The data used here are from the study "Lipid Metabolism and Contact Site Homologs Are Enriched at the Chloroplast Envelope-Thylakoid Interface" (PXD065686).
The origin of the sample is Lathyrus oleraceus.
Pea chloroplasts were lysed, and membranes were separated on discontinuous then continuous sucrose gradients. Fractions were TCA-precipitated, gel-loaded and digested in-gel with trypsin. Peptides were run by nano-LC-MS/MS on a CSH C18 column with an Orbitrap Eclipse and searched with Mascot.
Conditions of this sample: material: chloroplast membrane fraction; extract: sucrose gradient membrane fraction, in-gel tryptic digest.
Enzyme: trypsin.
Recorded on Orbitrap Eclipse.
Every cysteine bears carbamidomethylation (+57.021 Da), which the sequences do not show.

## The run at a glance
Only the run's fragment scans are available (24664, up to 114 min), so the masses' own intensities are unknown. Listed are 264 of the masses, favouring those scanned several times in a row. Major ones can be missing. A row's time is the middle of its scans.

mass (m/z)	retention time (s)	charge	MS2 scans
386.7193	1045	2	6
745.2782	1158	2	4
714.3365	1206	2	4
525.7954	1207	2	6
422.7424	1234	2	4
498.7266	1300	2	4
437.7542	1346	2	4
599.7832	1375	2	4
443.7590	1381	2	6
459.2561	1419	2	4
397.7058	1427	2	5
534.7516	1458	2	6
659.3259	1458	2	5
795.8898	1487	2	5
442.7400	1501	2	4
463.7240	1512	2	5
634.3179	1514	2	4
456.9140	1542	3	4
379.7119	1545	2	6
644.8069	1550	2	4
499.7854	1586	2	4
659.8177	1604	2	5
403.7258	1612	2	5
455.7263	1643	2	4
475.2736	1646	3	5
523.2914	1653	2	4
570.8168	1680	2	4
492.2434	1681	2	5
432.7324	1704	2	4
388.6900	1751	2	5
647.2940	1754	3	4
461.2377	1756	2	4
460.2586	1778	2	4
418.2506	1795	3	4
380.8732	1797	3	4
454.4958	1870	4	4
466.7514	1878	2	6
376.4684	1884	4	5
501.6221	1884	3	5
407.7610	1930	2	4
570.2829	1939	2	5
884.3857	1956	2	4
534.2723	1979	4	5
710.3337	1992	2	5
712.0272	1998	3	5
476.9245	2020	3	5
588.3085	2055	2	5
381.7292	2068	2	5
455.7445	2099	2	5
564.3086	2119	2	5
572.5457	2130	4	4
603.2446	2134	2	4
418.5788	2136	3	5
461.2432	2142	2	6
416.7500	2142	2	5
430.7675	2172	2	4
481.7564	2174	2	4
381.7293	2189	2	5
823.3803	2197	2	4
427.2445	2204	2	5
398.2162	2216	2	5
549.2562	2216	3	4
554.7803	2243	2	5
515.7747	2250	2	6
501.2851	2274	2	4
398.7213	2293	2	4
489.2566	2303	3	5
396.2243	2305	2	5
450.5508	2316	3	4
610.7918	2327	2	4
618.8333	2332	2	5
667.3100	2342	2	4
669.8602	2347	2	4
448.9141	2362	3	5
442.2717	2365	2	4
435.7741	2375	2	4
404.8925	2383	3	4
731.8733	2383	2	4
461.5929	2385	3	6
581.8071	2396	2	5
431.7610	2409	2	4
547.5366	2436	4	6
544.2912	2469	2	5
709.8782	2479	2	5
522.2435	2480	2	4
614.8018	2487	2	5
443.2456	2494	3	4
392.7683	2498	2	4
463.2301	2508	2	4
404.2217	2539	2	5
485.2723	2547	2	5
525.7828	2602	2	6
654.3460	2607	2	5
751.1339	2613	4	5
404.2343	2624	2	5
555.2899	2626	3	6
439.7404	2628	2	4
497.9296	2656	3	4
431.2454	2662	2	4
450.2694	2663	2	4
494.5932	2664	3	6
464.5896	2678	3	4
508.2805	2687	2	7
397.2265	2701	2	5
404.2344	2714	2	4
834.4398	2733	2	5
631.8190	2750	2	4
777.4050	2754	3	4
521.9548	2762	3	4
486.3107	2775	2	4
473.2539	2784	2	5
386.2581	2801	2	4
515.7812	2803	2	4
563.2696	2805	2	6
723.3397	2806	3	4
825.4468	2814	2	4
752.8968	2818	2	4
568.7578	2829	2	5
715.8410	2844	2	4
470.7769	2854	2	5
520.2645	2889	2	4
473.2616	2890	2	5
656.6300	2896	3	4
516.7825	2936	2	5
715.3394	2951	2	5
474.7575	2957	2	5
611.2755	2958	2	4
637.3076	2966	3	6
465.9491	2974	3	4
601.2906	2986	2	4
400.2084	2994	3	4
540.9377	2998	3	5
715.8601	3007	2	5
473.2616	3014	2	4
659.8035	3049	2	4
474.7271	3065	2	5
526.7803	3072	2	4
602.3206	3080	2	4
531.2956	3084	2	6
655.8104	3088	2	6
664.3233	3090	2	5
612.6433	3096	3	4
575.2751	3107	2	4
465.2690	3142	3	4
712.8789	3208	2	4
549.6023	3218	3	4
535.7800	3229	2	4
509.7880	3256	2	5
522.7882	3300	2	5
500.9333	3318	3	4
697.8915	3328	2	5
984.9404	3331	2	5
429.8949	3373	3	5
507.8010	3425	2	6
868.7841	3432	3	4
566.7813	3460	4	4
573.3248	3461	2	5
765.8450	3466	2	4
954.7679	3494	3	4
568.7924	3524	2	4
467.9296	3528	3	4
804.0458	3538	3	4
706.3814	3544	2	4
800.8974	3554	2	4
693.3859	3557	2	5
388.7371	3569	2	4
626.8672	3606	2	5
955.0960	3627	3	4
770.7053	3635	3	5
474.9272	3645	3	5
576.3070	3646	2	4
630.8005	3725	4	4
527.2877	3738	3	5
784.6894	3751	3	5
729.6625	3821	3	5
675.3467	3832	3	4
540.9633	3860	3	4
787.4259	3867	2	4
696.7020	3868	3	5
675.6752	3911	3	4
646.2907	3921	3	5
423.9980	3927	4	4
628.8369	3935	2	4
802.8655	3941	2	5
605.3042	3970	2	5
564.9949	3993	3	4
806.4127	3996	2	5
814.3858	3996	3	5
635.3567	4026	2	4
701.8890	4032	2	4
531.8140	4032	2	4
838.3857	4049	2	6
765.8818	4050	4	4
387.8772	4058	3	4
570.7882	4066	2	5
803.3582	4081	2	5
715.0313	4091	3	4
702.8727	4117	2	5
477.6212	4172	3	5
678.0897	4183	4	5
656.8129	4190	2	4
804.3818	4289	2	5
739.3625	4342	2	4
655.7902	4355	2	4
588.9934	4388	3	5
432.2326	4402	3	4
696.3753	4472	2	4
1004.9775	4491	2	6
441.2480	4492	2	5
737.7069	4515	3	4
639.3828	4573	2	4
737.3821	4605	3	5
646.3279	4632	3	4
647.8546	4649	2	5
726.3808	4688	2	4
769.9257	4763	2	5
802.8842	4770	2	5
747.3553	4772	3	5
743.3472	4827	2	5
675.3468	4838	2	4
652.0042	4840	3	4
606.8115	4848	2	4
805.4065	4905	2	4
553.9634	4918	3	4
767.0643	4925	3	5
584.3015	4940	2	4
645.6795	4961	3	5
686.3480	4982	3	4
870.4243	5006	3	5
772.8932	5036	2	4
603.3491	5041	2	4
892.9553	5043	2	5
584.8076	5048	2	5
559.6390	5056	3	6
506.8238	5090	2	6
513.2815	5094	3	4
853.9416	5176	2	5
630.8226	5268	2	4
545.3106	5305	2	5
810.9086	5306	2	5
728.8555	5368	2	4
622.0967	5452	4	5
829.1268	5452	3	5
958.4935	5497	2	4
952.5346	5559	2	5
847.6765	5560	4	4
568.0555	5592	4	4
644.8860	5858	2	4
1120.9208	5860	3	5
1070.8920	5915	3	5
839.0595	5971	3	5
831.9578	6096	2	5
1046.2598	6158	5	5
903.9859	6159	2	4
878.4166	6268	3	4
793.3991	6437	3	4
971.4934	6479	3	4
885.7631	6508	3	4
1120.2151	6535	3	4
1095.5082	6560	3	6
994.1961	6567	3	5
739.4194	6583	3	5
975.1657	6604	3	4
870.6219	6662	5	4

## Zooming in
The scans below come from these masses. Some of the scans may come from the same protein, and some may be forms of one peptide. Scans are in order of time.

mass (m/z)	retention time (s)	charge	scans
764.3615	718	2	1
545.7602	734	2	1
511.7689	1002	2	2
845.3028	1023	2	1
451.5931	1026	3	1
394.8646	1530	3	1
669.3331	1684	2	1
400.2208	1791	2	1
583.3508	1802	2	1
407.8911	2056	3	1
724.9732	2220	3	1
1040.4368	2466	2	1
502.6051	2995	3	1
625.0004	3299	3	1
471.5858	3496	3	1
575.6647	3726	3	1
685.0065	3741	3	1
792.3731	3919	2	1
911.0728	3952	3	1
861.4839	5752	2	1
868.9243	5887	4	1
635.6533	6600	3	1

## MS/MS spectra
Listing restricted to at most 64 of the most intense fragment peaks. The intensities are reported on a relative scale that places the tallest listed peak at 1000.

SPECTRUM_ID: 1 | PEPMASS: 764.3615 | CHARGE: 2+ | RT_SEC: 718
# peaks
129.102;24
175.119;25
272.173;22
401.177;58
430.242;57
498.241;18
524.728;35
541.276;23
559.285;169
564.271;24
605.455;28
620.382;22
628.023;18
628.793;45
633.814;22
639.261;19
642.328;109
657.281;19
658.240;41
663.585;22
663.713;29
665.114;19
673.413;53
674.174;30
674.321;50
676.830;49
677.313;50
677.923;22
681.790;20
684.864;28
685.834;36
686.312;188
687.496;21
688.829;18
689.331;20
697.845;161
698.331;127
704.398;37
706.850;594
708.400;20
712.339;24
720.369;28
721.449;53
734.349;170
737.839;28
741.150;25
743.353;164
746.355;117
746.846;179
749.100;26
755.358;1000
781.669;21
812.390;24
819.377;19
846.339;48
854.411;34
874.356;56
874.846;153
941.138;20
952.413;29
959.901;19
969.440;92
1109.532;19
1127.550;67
Annotation: 175.119 y1+; 272.173 y2+; 401.177 b3+; 430.242 y4+; 541.276 y5-H2O+; 559.285 y5+; 564.271 y10++; 633.814 y11-NH3++; 642.328 y11++; 657.281 y6-NH3+; 677.313 b12++; 697.845 y12-H2O++; 698.331 y12-NH3++; 706.850 y12++; 755.358 prec-H2O++; 854.411 b7+; 952.413 b8-NH3+; 969.440 b8+; 1109.532 y10-H2O+; 1127.550 y10+
Possible peptides:
* DERPAERDESAPR: very high, 99%

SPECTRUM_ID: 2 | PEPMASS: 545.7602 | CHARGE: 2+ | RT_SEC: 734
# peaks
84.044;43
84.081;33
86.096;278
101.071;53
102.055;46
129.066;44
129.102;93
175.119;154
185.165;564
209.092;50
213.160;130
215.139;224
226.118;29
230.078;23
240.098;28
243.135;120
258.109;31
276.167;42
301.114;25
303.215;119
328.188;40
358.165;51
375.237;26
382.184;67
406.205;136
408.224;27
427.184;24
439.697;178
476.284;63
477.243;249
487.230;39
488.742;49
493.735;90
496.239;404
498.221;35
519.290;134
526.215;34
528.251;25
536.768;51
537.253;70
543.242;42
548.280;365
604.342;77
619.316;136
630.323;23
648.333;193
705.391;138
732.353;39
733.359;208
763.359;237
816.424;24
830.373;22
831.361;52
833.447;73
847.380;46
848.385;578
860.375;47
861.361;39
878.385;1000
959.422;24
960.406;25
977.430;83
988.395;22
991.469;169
Annotation: 84.044 imm. E-H2O; 86.096 imm. L/I; 102.055 imm. E; 175.119 y1+; 215.139 a2+; 243.135 b2+; 301.114 int DNA; 358.165 b3+; 406.205 y4+; 477.243 y5+; 526.215 b5-NH3+; 537.253 prec-NH3++; 543.242 b5+; 548.280 y6+; 619.316 y7+; 733.359 y8+; 830.373 y9-H2O+; 831.361 y9-NH3+; 848.385 y9+; 959.422 y10-H2O+; 960.406 y10-NH3+; 977.430 y10+
Possible peptides:
* LEDNAAAGSSR: very high, 99%

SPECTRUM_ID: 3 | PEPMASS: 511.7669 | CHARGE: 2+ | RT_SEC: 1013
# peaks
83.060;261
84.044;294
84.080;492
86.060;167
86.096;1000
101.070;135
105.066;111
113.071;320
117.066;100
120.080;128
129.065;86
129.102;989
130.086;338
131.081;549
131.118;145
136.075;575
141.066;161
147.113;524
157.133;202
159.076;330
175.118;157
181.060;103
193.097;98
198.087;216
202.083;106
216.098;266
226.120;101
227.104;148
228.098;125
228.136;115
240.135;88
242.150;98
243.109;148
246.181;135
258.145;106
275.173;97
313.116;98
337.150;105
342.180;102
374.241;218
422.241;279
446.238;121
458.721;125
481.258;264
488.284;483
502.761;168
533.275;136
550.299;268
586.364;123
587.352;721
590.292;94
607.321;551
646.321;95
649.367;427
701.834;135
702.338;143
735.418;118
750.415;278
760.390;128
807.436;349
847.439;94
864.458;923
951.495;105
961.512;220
Annotation: 84.080 imm. K-NH3; 101.070 int GA-CO; 129.065 int GA; 129.102 y1-H2O+; 130.086 y1-NH3+; 131.081 a2+; 136.075 imm. Y; 141.066 b2-H2O+; 147.113 y1+; 159.076 b2+; 198.087 b3-H2O+; 202.083 int SGG; 216.098 b3+; 228.136 int GAV; 243.109 int NGA; 246.181 y2+; 342.180 int VNGA; 374.241 y4+; 488.284 y5+; 502.761 prec-H2O++; 587.352 y6+; 750.415 y7+; 807.436 y8+; 847.439 y9-NH3+; 864.458 y9+; 951.495 y10+
Possible peptides:
* ASGGYVNGAVK: very high, 99%

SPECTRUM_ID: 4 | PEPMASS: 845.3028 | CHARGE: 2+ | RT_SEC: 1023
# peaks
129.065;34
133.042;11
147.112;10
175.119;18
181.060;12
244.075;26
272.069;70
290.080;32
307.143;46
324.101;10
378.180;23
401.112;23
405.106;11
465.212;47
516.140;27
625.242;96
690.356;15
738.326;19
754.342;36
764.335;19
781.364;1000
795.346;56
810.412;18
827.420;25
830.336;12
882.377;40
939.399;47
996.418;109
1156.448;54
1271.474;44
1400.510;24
Annotation: 133.042 imm. C(cam); 147.112 y1+; 272.069 b2-H2O+; 290.080 b2+; 307.143 y2+; 378.180 y3+; 401.112 b3-H2O+; 405.106 int CED; 465.212 y4+; 516.140 b4-H2O+; 625.242 y5+; 738.326 y6+; 795.346 y7+; 882.377 y8+; 939.399 y9+; 996.418 y10+; 1156.448 y11+; 1271.474 y12+; 1400.510 y13+
Possible peptides:
* ECEDCGGSGICSACK: very high, 99%

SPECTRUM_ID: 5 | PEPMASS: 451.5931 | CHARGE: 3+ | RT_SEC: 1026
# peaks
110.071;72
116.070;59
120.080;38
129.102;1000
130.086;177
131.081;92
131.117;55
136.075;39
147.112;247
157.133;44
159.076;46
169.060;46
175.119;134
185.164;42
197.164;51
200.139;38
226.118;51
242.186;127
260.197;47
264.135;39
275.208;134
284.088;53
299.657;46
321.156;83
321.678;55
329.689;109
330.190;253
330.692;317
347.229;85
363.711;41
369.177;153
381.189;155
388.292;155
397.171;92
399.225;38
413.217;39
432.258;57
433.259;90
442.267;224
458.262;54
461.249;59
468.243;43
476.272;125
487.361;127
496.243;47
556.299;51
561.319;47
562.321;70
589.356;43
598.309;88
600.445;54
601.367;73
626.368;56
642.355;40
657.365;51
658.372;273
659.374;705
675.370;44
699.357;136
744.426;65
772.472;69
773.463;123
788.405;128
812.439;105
Annotation: 110.071 imm. H; 175.119 y1+; 242.186 b2+; 299.657 y5++; 461.249 y4+; 556.299 y10++; 598.309 y5+; 699.357 y6+; 812.439 y7+
Possible peptides:
* IKDAILTHNTAR: high, 90%

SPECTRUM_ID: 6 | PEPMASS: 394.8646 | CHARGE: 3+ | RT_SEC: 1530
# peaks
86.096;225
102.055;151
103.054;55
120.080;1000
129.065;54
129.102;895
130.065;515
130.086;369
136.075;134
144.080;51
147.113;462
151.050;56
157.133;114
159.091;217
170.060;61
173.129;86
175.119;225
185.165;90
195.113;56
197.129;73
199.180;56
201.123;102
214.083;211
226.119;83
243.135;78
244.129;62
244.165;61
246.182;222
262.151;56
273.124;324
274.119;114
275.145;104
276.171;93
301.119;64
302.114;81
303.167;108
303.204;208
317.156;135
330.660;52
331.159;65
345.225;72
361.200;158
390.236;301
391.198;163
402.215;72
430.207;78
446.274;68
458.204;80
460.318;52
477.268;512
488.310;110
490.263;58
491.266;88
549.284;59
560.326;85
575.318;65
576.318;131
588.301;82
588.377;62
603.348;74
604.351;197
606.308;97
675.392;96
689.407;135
Annotation: 102.055 imm. E; 120.080 imm. F; 129.102 y1-H2O+; 130.086 y1-NH3+; 147.113 y1+; 159.091 imm. W; 226.119 int SGV-H2O; 244.129 int SGV; 246.182 y2+; 276.171 b2+; 303.204 y3+; 331.159 int SSGV; 390.236 y4+; 391.198 b3+; 430.207 int KDW; 477.268 y5+; 588.301 y6-H2O+; 606.308 y6+
Possible peptides:
* FKDWESSGVK: very high, 99%

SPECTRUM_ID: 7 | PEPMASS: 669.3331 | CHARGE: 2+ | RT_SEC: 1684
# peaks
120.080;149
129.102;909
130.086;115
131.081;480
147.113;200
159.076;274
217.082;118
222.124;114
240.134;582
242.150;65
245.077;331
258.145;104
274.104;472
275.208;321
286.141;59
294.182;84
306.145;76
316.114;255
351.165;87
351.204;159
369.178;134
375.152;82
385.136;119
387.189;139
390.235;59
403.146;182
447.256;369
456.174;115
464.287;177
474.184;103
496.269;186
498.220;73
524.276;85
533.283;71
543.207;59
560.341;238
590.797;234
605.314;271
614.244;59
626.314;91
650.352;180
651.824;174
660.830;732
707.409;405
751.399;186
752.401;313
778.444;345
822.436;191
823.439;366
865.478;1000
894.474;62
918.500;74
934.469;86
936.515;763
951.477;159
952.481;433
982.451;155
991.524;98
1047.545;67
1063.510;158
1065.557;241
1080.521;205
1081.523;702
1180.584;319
Annotation: 120.080 imm. F; 129.102 y1-H2O+; 130.086 y1-NH3+; 147.113 y1+; 240.134 b2-H2O+; 258.145 b2+; 294.182 y2+; 351.204 y3+; 369.178 b3-H2O+; 387.189 b3+; 447.256 y4-NH3+; 464.287 y4+; 498.220 b4-H2O+; 650.352 y6+; 751.399 y7+; 822.436 y8+; 951.477 y9+; 1080.521 y10+
Possible peptides:
* EKEEATGELGFK: very high, 99%

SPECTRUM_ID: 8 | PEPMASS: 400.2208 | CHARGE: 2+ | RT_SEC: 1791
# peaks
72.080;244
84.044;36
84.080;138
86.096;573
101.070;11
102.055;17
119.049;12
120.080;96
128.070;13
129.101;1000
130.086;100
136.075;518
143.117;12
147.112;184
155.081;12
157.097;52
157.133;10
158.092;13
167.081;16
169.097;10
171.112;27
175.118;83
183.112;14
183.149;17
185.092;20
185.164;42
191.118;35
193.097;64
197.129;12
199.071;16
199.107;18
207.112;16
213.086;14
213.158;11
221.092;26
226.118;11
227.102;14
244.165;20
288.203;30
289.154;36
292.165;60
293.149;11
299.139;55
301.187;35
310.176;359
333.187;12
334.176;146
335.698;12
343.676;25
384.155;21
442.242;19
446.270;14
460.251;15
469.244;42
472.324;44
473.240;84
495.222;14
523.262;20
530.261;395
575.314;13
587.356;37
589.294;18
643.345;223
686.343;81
Annotation: 72.080 imm. V; 84.080 imm. K-NH3; 86.096 imm. L/I; 129.101 a2+; 130.086 y1-NH3+; 136.075 imm. Y; 143.117 int IG-CO; 147.112 y1+; 157.097 b2+; 171.112 int IG; 185.164 int VI-CO; 193.097 int GY-CO; 213.158 int VI; 221.092 int GY; 292.165 y2-H2O+; 293.149 y2-NH3+; 310.176 y2+; 334.176 int IGY; 384.155 int GYY; 473.240 y3+; 530.261 y4+; 643.345 y5+
Possible peptides:
* GVIGYYK: high, 95%

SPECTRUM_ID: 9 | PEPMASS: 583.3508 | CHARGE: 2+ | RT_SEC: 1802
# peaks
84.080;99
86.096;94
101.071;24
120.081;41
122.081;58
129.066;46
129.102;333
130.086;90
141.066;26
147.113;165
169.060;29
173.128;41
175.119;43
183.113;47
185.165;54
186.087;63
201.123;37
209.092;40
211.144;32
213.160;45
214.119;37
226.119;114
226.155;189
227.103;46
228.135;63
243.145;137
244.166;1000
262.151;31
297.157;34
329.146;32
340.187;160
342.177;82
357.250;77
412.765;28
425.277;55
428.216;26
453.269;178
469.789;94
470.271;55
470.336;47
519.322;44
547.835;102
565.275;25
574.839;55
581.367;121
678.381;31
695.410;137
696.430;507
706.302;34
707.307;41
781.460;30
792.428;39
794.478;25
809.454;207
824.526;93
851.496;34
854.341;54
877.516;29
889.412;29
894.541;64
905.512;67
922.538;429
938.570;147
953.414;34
Annotation: 84.080 imm. K-NH3; 86.096 imm. L/I; 101.071 a2+; 129.066 b2+; 129.102 y1-H2O+; 130.086 y1-NH3+; 147.113 y1+; 209.092 int PE-H2O; 211.144 int LP; 214.119 int VN; 226.155 y2-H2O+; 227.103 int PE; 228.135 b3+; 243.145 int NK; 244.166 y2+; 340.187 int PEL; 342.177 b4+; 357.250 y3+; 412.765 y7++; 453.269 int PELL; 469.789 y8++; 470.271 b5+; 470.336 y4+; 519.322 y9++; 547.835 y10++; 574.839 prec-NH3++; 581.367 y5-H2O+; 696.430 y6+; 781.460 a8+; 792.428 b8-NH3+; 809.454 b8+; 824.526 y7+; 894.541 a9+; 905.512 b9-NH3+; 922.538 b9+; 938.570 y8+
Possible peptides:
* AGVNKPELLPK: very high, 99%

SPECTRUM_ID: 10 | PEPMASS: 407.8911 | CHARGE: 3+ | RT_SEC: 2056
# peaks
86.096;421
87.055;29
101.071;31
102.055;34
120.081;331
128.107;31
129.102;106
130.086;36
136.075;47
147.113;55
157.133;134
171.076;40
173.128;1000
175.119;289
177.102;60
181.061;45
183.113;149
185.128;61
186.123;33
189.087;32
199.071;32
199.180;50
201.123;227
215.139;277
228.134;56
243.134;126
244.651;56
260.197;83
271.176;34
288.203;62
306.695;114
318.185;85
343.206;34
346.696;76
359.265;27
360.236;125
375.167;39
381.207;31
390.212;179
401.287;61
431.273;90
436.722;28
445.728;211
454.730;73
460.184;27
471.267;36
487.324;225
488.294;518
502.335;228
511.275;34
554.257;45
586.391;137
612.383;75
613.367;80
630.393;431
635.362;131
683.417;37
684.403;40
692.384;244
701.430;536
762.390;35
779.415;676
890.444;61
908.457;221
Annotation: 86.096 imm. L/I; 102.055 imm. E; 120.081 imm. F; 173.128 a2+; 175.119 y1+; 183.113 b2-H2O+; 186.123 int GK; 201.123 b2+; 215.139 int IE-CO; 243.134 int IE; 244.651 y5++; 318.185 y6++; 343.206 y3-NH3+; 346.696 y7++; 360.236 y3+; 381.207 y8-H2O++; 390.212 y8++; 431.273 y4+; 445.728 y9-H2O++; 454.730 y9++; 471.267 y5-NH3+; 488.294 y5+; 511.275 y10++; 635.362 y6+; 692.384 y7+; 762.390 y8-NH3+; 779.415 y8+; 890.444 y9-H2O+; 908.457 y9+
Possible peptides:
* SLIESGFGAGKR: very high, 99%
Another precursor seems to contribute: IAQTLLR [z=2] - 185.128 b2+; 288.203 y2+; 401.287 y3+; 502.335 y4+; 630.393 y5+; 701.430 y6+

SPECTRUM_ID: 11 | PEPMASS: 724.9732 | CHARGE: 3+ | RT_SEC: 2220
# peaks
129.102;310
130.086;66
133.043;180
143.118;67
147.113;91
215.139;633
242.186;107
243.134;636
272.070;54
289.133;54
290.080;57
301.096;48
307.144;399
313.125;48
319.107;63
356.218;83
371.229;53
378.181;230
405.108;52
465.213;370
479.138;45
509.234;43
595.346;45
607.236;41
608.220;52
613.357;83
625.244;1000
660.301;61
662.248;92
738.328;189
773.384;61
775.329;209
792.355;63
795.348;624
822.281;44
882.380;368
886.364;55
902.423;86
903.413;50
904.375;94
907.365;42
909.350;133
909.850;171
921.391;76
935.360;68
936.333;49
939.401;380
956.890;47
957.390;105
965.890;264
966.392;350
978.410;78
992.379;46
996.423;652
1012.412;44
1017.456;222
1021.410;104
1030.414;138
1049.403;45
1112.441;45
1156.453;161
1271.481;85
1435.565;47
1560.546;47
Compared with scan 4, this peptide measures about 483.31 Da heavier. The peaks in common include scan 4's y5+, y6+, y7+, y8+, y9+, y10+, y11+ and y12+. Shifted by that mass: that scan's b2+ to 773.384 (b6+ here).
Annotation: 129.102 y1-H2O+; 130.086 y1-NH3+; 133.043 imm. C(cam); 147.113 y1+; 215.139 a2+; 242.186 int LK; 243.134 b2+; 272.070 int EC-H2O; 289.133 y2-H2O+; 290.080 int EC; 301.096 int CSA-H2O; 307.144 y2+; 313.125 y5++; 319.107 int CSA; 356.218 b3+; 371.229 int ELK; 378.181 y3+; 405.108 int CED; 465.213 y4+; 479.138 int CSAC; 509.234 b8++; 595.346 b5-H2O+; 607.236 y5-H2O+; 608.220 y5-NH3+; 613.357 b5+; 625.244 y5+; 738.328 y6+; 773.384 b6+; 795.348 y7+; 882.380 y8+; 902.423 b7+; 909.350 y16++; 909.850 y16++ iso1; 921.391 y9-H2O+; 939.401 y9+; 956.890 y17-H2O++; 957.390 y17-H2O++ iso1; 965.890 y17++; 966.392 y17++ iso1; 978.410 y10-H2O+; 996.423 y10+; 1017.456 b8+; 1021.410 y18-H2O++; 1030.414 y18++; 1156.453 y11+; 1271.481 y12+; 1560.546 y14+
Possible peptides:
* IELKECEDCGGSGICSACK: very high, 99%

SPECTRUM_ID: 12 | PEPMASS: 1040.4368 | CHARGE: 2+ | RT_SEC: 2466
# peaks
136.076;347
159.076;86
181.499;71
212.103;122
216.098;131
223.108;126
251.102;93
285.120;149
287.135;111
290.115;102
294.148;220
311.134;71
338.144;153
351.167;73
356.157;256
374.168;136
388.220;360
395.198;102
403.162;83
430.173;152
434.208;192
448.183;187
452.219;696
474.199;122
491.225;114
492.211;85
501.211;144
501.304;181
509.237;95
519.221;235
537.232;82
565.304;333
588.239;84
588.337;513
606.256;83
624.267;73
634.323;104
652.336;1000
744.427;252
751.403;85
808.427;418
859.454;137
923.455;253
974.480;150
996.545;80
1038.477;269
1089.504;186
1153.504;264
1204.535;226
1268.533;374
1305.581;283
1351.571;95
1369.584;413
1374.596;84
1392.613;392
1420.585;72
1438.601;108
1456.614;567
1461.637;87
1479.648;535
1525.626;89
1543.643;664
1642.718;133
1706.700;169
Annotation: 136.076 imm. Y; 159.076 b2+; 212.103 b3-H2O+; 216.098 int SAG; 223.108 int SY-CO; 251.102 int SY; 287.135 b4+; 294.148 y2+; 356.157 b5-H2O+; 374.168 b5+; 388.220 y4-CH4SO+; 395.198 y3+; 434.208 y4-H2O+; 452.219 y4+; 501.304 y5-CH4SO+; 509.237 a6+; 519.221 b6-H2O+; 537.232 b6+; 565.304 y5+; 588.337 y6-CH4SO+; 606.256 b7-H2O+; 624.267 b7+; 634.323 y6-H2O+; 652.336 y6+; 744.427 y8-CH4SO+; 751.403 y7+; 808.427 y8+; 859.454 y9-CH4SO+; 923.455 y9+; 974.480 y10-CH4SO+; 1038.477 y10+; 1089.504 y11-CH4SO+; 1153.504 y11+; 1204.535 y12-CH4SO+; 1268.533 y12+; 1305.581 y13-CH4SO+; 1351.571 y13-H2O+; 1369.584 y13+; 1392.613 y14-CH4SO+; 1438.601 y14-H2O+; 1456.614 y14+; 1479.648 y15-CH4SO+; 1525.626 y15-H2O+; 1543.643 y15+; 1642.718 y16-CH4SO+; 1706.700 y16+
Possible peptides:
* ASAGSYSSTDDDDGVSLGTM(+15.99)K: very high, 99%

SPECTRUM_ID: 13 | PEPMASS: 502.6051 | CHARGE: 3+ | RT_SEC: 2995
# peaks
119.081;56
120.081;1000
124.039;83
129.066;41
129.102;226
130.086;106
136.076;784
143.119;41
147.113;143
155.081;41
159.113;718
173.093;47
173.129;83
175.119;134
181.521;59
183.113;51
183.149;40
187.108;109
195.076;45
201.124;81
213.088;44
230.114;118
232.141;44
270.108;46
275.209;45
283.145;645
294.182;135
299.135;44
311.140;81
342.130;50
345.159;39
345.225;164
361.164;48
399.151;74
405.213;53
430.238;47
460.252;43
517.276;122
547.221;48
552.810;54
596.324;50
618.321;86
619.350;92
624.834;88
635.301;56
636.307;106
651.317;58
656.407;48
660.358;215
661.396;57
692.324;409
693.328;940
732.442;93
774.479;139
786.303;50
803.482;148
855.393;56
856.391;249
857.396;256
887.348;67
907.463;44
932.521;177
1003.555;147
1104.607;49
Annotation: 129.102 y1-H2O+; 130.086 y1-NH3+; 147.113 y1+; 159.113 a2+; 187.108 b2+; 275.209 y2+; 345.159 int ALC; 552.810 y10++; 596.324 y11++; 619.350 y5+; 624.834 y12++; 660.358 y13++; 732.442 y6+; 803.482 y7+; 932.521 y8+; 1003.555 y9+; 1104.607 y10+
Possible peptides:
* SVAGSTAEALCALKK: very high, 99%

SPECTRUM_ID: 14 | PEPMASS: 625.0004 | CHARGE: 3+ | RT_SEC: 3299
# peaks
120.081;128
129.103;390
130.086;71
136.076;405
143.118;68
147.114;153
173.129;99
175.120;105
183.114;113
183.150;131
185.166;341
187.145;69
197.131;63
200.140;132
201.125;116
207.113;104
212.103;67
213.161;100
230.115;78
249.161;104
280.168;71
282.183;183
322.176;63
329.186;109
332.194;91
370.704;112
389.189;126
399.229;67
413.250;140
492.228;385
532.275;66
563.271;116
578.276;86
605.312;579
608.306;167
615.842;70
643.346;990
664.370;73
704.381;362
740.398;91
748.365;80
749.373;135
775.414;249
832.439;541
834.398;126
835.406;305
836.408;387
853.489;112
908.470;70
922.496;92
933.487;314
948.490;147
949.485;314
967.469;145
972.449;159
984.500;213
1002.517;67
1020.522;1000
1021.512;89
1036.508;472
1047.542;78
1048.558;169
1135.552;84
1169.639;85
Annotation: 129.103 y1-H2O+; 130.086 y1-NH3+; 147.114 y1+; 173.129 int IS-CO; 183.114 b2-NH3+; 185.166 int VL-CO; 200.140 b2+; 201.125 int IS; 212.103 int NP; 213.161 int VL; 230.115 int TGA; 322.176 b6++; 329.186 b3+; 332.194 y3+; 370.704 b7++; 399.229 int PLST; 492.228 y4+; 605.312 y5+; 615.842 y12++; 643.346 b6+; 704.381 y6+; 740.398 b7+; 775.414 y7+; 832.439 y8+; 853.489 b8+; 922.496 b9-H2O+; 933.487 y9+; 1002.517 y10-H2O+; 1020.522 y10+; 1169.639 b12+
Possible peptides:
* AKEISNPLSTGAVLCGQK: very high, 99%

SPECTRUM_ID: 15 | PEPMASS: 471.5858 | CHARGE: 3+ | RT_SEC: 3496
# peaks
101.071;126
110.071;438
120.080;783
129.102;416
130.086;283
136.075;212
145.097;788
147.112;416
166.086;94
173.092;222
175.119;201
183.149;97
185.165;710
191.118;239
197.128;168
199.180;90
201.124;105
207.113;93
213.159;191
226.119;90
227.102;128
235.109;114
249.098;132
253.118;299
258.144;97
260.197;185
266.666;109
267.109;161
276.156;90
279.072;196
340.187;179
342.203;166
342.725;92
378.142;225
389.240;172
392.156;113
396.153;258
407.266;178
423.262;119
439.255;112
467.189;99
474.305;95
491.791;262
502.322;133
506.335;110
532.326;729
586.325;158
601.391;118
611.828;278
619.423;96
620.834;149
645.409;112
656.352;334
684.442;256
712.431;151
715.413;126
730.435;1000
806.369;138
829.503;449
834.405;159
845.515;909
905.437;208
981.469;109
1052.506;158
Annotation: 110.071 imm. H; 120.080 imm. F; 129.102 y1-H2O+; 130.086 y1-NH3+; 145.097 a2+; 147.112 y1+; 173.092 b2+; 185.165 int IV-CO; 213.159 int IV; 227.102 int PE; 249.098 int EH-H2O; 260.197 y2+; 267.109 int EH; 340.187 int PEI; 342.203 int EIV; 378.142 int EEH-H2O; 396.153 int EEH; 407.266 y3+; 423.262 y7++; 439.255 int PEIV; 467.189 int AEEH; 491.791 y8++; 506.335 y4+; 586.325 int PEIVF; 611.828 y10-H2O++; 619.423 y5+; 620.834 y10++; 656.352 y11++; 845.515 y7+
Possible peptides:
* TAEEHPEIVFLK: very high, 99%

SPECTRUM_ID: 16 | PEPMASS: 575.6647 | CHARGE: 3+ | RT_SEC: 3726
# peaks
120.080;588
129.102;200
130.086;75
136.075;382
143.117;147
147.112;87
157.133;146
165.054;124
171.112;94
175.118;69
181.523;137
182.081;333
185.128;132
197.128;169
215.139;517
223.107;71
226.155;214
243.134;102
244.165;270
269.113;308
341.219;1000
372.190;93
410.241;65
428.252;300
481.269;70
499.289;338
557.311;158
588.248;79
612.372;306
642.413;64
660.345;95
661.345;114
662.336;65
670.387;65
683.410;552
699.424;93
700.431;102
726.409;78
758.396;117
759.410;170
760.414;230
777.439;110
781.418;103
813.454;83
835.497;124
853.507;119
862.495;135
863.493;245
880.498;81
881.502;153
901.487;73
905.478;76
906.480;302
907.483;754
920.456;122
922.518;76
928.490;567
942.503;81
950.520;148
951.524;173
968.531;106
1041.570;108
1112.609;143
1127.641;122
Annotation: 120.080 imm. F; 129.102 y1-H2O+; 130.086 y1-NH3+; 143.117 a2+; 147.112 y1+; 157.133 int LA-CO; 171.112 b2+; 185.128 int LA; 226.155 y2-H2O+; 244.165 y2+; 341.219 y3+; 372.190 b4+; 410.241 y4-H2O+; 428.252 y4+; 499.289 y5+; 557.311 int PKPSF; 612.372 y6+; 683.410 y7+; 777.439 y15++; 781.418 b8+; 862.495 prec++; 928.490 b9+; 1041.570 b10+; 1112.609 b11+; 1127.641 y11+
Possible peptides:
* VANSPKPSFLAIASPPK isolated at M+1: very high, 99%

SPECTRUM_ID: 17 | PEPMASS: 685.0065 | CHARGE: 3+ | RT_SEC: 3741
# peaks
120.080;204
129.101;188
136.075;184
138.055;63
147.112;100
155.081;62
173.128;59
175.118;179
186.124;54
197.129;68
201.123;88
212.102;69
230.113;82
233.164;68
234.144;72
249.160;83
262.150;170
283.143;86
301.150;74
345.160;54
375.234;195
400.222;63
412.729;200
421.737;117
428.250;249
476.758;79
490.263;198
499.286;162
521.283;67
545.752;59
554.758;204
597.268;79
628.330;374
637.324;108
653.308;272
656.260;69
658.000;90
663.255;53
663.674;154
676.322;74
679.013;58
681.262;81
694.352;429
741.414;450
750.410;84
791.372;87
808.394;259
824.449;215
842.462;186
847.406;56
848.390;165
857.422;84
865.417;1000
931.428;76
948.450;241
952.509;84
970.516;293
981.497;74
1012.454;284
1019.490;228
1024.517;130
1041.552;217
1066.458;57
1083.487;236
Annotation: 120.080 imm. F; 173.128 int IS-CO; 175.118 y1+; 186.124 b2+; 201.123 int IS; 212.102 int TQ-H2O; 230.113 int TQ; 262.150 y2+; 283.143 b3-H2O+; 301.150 b3+; 375.234 y3+; 400.222 b4+; 412.729 b8-H2O++; 421.737 b8++; 476.758 b9-H2O++; 490.263 y4+; 499.286 b5+; 521.283 b10++; 597.268 y11-H2O++; 628.330 b6+; 637.324 y5+; 663.674 prec-CH4SO+++; 694.352 y6+; 741.414 b7+; 791.372 y7-NH3+; 808.394 y7+; 824.449 b8-H2O+; 842.462 b8+; 847.406 y8-H2O+; 848.390 y8-NH3+; 865.417 y8+; 931.428 b18-NH3++; 948.450 y9-CH4SO+; 952.509 b9-H2O+; 970.516 b9+; 1012.454 y9+; 1019.490 y10-CH4SO+; 1041.552 b10+; 1066.458 y10-NH3+; 1083.487 y10+
Possible peptides:
* KGDVVEITQAM(+15.99)GNGFDISR: very high, 99%

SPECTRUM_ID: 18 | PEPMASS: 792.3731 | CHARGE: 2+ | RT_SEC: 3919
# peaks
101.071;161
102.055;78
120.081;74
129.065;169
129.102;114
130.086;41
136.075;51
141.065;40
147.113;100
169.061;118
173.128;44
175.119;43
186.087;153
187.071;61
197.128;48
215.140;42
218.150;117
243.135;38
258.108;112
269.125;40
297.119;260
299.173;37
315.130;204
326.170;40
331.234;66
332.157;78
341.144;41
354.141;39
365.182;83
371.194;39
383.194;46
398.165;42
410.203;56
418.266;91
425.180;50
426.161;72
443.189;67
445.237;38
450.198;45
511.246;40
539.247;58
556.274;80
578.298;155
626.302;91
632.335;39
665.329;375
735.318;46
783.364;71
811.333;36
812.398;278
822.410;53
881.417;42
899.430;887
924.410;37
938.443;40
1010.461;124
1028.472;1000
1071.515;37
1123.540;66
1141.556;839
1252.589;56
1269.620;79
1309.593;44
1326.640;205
Annotation: 101.071 a2+; 102.055 imm. E; 120.081 imm. F; 129.065 b2+; 129.102 y1-H2O+; 130.086 y1-NH3+; 147.113 y1+; 169.061 int EG-H2O; 186.087 int GQ; 187.071 int EG; 215.140 int LE-CO; 218.150 y2+; 243.135 int LE; 258.108 b3+; 297.119 b4-H2O+; 299.173 int GQL; 315.130 b4+; 331.234 y3+; 371.194 int QLE; 418.266 y4+; 425.180 b5-H2O+; 426.161 b5-NH3+; 443.189 b5+; 539.247 b6-NH3+; 556.274 b6+; 578.298 y5+; 626.302 y11-H2O++; 665.329 y6+; 783.364 prec-H2O++; 812.398 y7+; 881.417 y8-H2O+; 899.430 y8+; 1010.461 y9-H2O+; 1028.472 y9+; 1123.540 y10-H2O+; 1141.556 y10+; 1252.589 y11-NH3+; 1269.620 y11+; 1326.640 y12+
Possible peptides:
* GAEGQLESFSCSLAK: very high, 99%

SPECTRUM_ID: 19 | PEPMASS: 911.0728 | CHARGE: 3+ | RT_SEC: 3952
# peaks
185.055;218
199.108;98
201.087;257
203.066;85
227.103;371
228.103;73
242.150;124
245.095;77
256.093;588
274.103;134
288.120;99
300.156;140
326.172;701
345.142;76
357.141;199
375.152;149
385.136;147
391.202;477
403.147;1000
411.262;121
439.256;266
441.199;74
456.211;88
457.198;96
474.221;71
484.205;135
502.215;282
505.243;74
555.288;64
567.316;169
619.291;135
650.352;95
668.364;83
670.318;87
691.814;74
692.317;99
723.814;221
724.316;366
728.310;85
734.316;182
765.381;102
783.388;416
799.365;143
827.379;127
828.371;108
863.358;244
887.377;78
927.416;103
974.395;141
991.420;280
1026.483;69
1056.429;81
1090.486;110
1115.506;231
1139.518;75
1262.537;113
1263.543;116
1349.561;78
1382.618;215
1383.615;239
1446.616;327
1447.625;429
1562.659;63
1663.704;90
Annotation: no ion series assigned
Possible peptides: no peptide assigned

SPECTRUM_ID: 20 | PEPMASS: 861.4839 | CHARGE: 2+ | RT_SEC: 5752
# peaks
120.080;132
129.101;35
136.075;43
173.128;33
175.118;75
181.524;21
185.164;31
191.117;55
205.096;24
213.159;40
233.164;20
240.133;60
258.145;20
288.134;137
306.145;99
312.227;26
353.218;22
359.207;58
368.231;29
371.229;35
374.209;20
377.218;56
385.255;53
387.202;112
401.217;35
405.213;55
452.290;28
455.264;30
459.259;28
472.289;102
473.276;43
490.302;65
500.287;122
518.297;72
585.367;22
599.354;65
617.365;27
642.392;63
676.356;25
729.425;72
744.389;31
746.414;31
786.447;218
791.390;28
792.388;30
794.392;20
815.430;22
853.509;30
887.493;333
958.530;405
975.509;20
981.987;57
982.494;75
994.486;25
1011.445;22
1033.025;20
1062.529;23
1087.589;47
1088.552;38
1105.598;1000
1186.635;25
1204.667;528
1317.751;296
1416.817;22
Annotation: 120.080 imm. F; 175.118 y1+; 185.164 int VL-CO; 205.096 b2+; 213.159 int VL; 240.133 int GTV-H2O; 258.145 int GTV; 288.134 b3-H2O+; 306.145 b3+; 312.227 int VLV; 368.231 y3-NH3+; 371.229 int GTVL; 377.218 a4+; 385.255 y3+; 387.202 b4-H2O+; 405.213 b4+; 455.264 y4-NH3+; 472.289 y4+; 490.302 a5+; 500.287 b5-H2O+; 518.297 b5+; 585.367 y5+; 599.354 b6-H2O+; 617.365 b6+; 642.392 y6+; 729.425 y7+; 786.447 y8+; 887.493 y9+; 958.530 y10+; 1087.589 y11-H2O+; 1105.598 y11+; 1204.667 y12+; 1317.751 y13+; 1416.817 y14+
Possible peptides:
* FGTVLVFATGSGISPIR: very high, 99%

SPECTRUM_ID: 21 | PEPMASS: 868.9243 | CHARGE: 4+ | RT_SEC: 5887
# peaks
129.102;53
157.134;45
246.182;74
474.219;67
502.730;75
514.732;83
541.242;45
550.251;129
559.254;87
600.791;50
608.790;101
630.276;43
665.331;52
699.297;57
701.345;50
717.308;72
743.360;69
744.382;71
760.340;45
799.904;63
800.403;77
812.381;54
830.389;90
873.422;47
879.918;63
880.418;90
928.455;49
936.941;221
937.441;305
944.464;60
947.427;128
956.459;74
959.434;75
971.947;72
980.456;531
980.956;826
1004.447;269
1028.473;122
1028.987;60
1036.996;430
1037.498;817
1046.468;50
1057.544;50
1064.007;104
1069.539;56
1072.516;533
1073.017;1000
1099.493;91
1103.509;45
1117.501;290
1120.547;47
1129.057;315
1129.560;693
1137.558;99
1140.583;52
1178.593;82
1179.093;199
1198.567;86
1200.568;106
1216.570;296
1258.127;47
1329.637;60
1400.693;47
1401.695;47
Annotation: 129.102 y1-H2O+; 246.182 y2+; 474.219 y8++; 502.730 y9++; 514.732 b10-H2O++; 550.251 b11-H2O++; 559.254 b11++; 600.791 y11++; 608.790 b12++; 630.276 b6+; 665.331 b13++; 699.297 b7-H2O+; 717.308 b7+; 743.360 y13++; 799.904 y14++; 800.403 y14++ iso1; 812.381 b8-H2O+; 830.389 b8+; 879.918 y15++; 880.418 y15++ iso1; 936.941 y16++; 937.441 y16++ iso1; 947.427 y8+; 959.434 b9+; 971.947 y17-NH3++; 980.456 y17++; 980.956 y17++ iso1; 1004.447 y9+; 1036.996 y18++; 1037.498 y18++ iso1; 1046.468 b10+; 1099.493 b11-H2O+; 1103.509 y10+; 1117.501 b11+; 1120.547 y20-NH3++; 1129.057 y20++; 1129.560 y20++ iso1; 1178.593 y21++; 1179.093 y21++ iso1; 1198.567 b12-H2O+; 1200.568 y11+; 1216.570 b12+; 1400.693 b14+; 1401.695 b14+ iso1
Possible peptides:
* EKGEDASIESAVIAISNCLREPVGPNNCSEVK: very high, 99%

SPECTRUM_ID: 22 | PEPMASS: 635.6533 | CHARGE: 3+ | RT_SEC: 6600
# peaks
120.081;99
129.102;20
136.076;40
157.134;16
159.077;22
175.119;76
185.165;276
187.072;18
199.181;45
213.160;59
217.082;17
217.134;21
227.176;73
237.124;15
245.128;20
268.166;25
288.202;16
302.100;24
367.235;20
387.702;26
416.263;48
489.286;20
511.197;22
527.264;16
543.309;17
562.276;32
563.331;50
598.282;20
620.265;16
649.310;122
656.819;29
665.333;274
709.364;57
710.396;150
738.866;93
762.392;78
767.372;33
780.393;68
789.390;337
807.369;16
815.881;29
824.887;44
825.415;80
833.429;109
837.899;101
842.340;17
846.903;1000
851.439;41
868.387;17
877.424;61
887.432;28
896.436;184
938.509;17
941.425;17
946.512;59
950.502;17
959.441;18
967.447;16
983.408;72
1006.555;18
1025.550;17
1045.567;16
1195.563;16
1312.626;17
Annotation: 159.077 a2+; 175.119 y1+; 187.072 b2+; 288.202 y2+; 302.100 b3+; 562.276 y4+; 649.310 y5+; 762.392 y6+; 833.429 y7+; 941.425 b10-H2O+; 946.512 y8+; 959.441 b10+
Possible peptides:
* GEDASIESAVIAISNCLR: high, 90%

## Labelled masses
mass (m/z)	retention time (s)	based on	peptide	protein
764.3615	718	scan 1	DERPAERDESAPR	TRAFD1/XAF1 zinc finger domain-containing protein (A0A9D5ACM7)
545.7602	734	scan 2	LEDNAAAGSSR	TRAFD1/XAF1 zinc finger domain-containing protein (A0A9D5ACM7)
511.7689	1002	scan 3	ASGGYVNGAVK	Protein ACTIVITY OF BC1 COMPLEX KINASE 8 (A0A9D4WR81)
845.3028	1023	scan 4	ECEDCGGSGICSACK	DUF7895 domain-containing protein (A0A9D4VS05)
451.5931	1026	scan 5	IKDAILTHNTAR	Thioredoxin domain-containing protein (A0A9D5BEL6)
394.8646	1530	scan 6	FKDWESSGVK	FAD-binding FR-type domain-containing protein (A0A9D5AAH0)
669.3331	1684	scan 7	EKEEATGELGFK	Protein ACTIVITY OF BC1 COMPLEX KINASE 8 (A0A9D4WR81)
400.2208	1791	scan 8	GVIGYYK	Aminotransferase class I/classII large domain-containing protein (A0A9D4ZXV3)
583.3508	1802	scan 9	AGVNKPELLPK	TPM domain-containing protein (A0A9D5A330)
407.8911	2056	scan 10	SLIESGFGAGKR	FAD-binding FR-type domain-containing protein (A0A9D5AAH0)
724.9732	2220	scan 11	IELKECEDCGGSGICSACK	DUF7895 domain-containing protein (A0A9D4VS05)
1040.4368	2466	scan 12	ASAGSYSSTDDDDGVSLGTM(+15.99)K	DUF7148 domain-containing protein (A0A9D4W4L0)
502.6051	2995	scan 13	SVAGSTAEALCALKK	FAD-binding FR-type domain-containing protein (A0A9D5AAH0)
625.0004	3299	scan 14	AKEISNPLSTGAVLCGQK	FAD-binding FR-type domain-containing protein (A0A9D5AAH0)
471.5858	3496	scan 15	TAEEHPEIVFLK	Thioredoxin domain-containing protein (A0A9D5BEL6)
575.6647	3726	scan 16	VANSPKPSFLAIASPPK isolated at M+1	FAD-binding FR-type domain-containing protein (A0A9D5AAH0)
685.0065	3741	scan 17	KGDVVEITQAM(+15.99)GNGFDISR	FAD-binding FR-type domain-containing protein (A0A9D5AAH0)
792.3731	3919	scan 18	GAEGQLESFSCSLAK	Thioredoxin domain-containing protein (A0A9D5BEL6)
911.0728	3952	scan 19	unassigned	-
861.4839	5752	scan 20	FGTVLVFATGSGISPIR	FAD-binding FR-type domain-containing protein (A0A9D5AAH0)
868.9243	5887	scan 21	EKGEDASIESAVIAISNCLREPVGPNNCSEVK	TPM domain-containing protein (A0A9D5A330)
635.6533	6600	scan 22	GEDASIESAVIAISNCLR	TPM domain-containing protein (A0A9D5A330)

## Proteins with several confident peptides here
- Scans 1 and 2: 2 peptides of TRAFD1/XAF1 zinc finger domain-containing protein (KIW84_050587, A0A9D5ACM7). These scans cover residues 138-161 of its 203 residues.
- Scans 3 and 7: 2 peptides of Protein ACTIVITY OF BC1 COMPLEX KINASE 8 (KIW84_052102, A0A9D4WR81). These scans cover residues 79-89 and 526-537 of its 743 residues.
- Scans 4 and 11: 2 peptides of DUF7895 domain-containing protein (KIW84_074641, A0A9D4VS05). These scans cover residues 71-89 of its 147 residues.
- Scans 5, 15 and 18: 3 peptides of Thioredoxin domain-containing protein (KIW84_011276, A0A9D5BEL6). These scans cover residues 116-127, 153-167 and 171-182 of its 210 residues.
- Scans 6, 10, 13, 14, 16, 17 and 20: 7 peptides of FAD-binding FR-type domain-containing protein (KIW84_065957, A0A9D5AAH0). These scans cover residues 103-119, 133-165, 172-200, 221-230 and 256-273 of its 297 residues.
- Scans 9, 21 and 22: 3 peptides of TPM domain-containing protein (KIW84_061990, A0A9D5A330). These scans cover residues 96-106 and 211-242 of its 242 residues.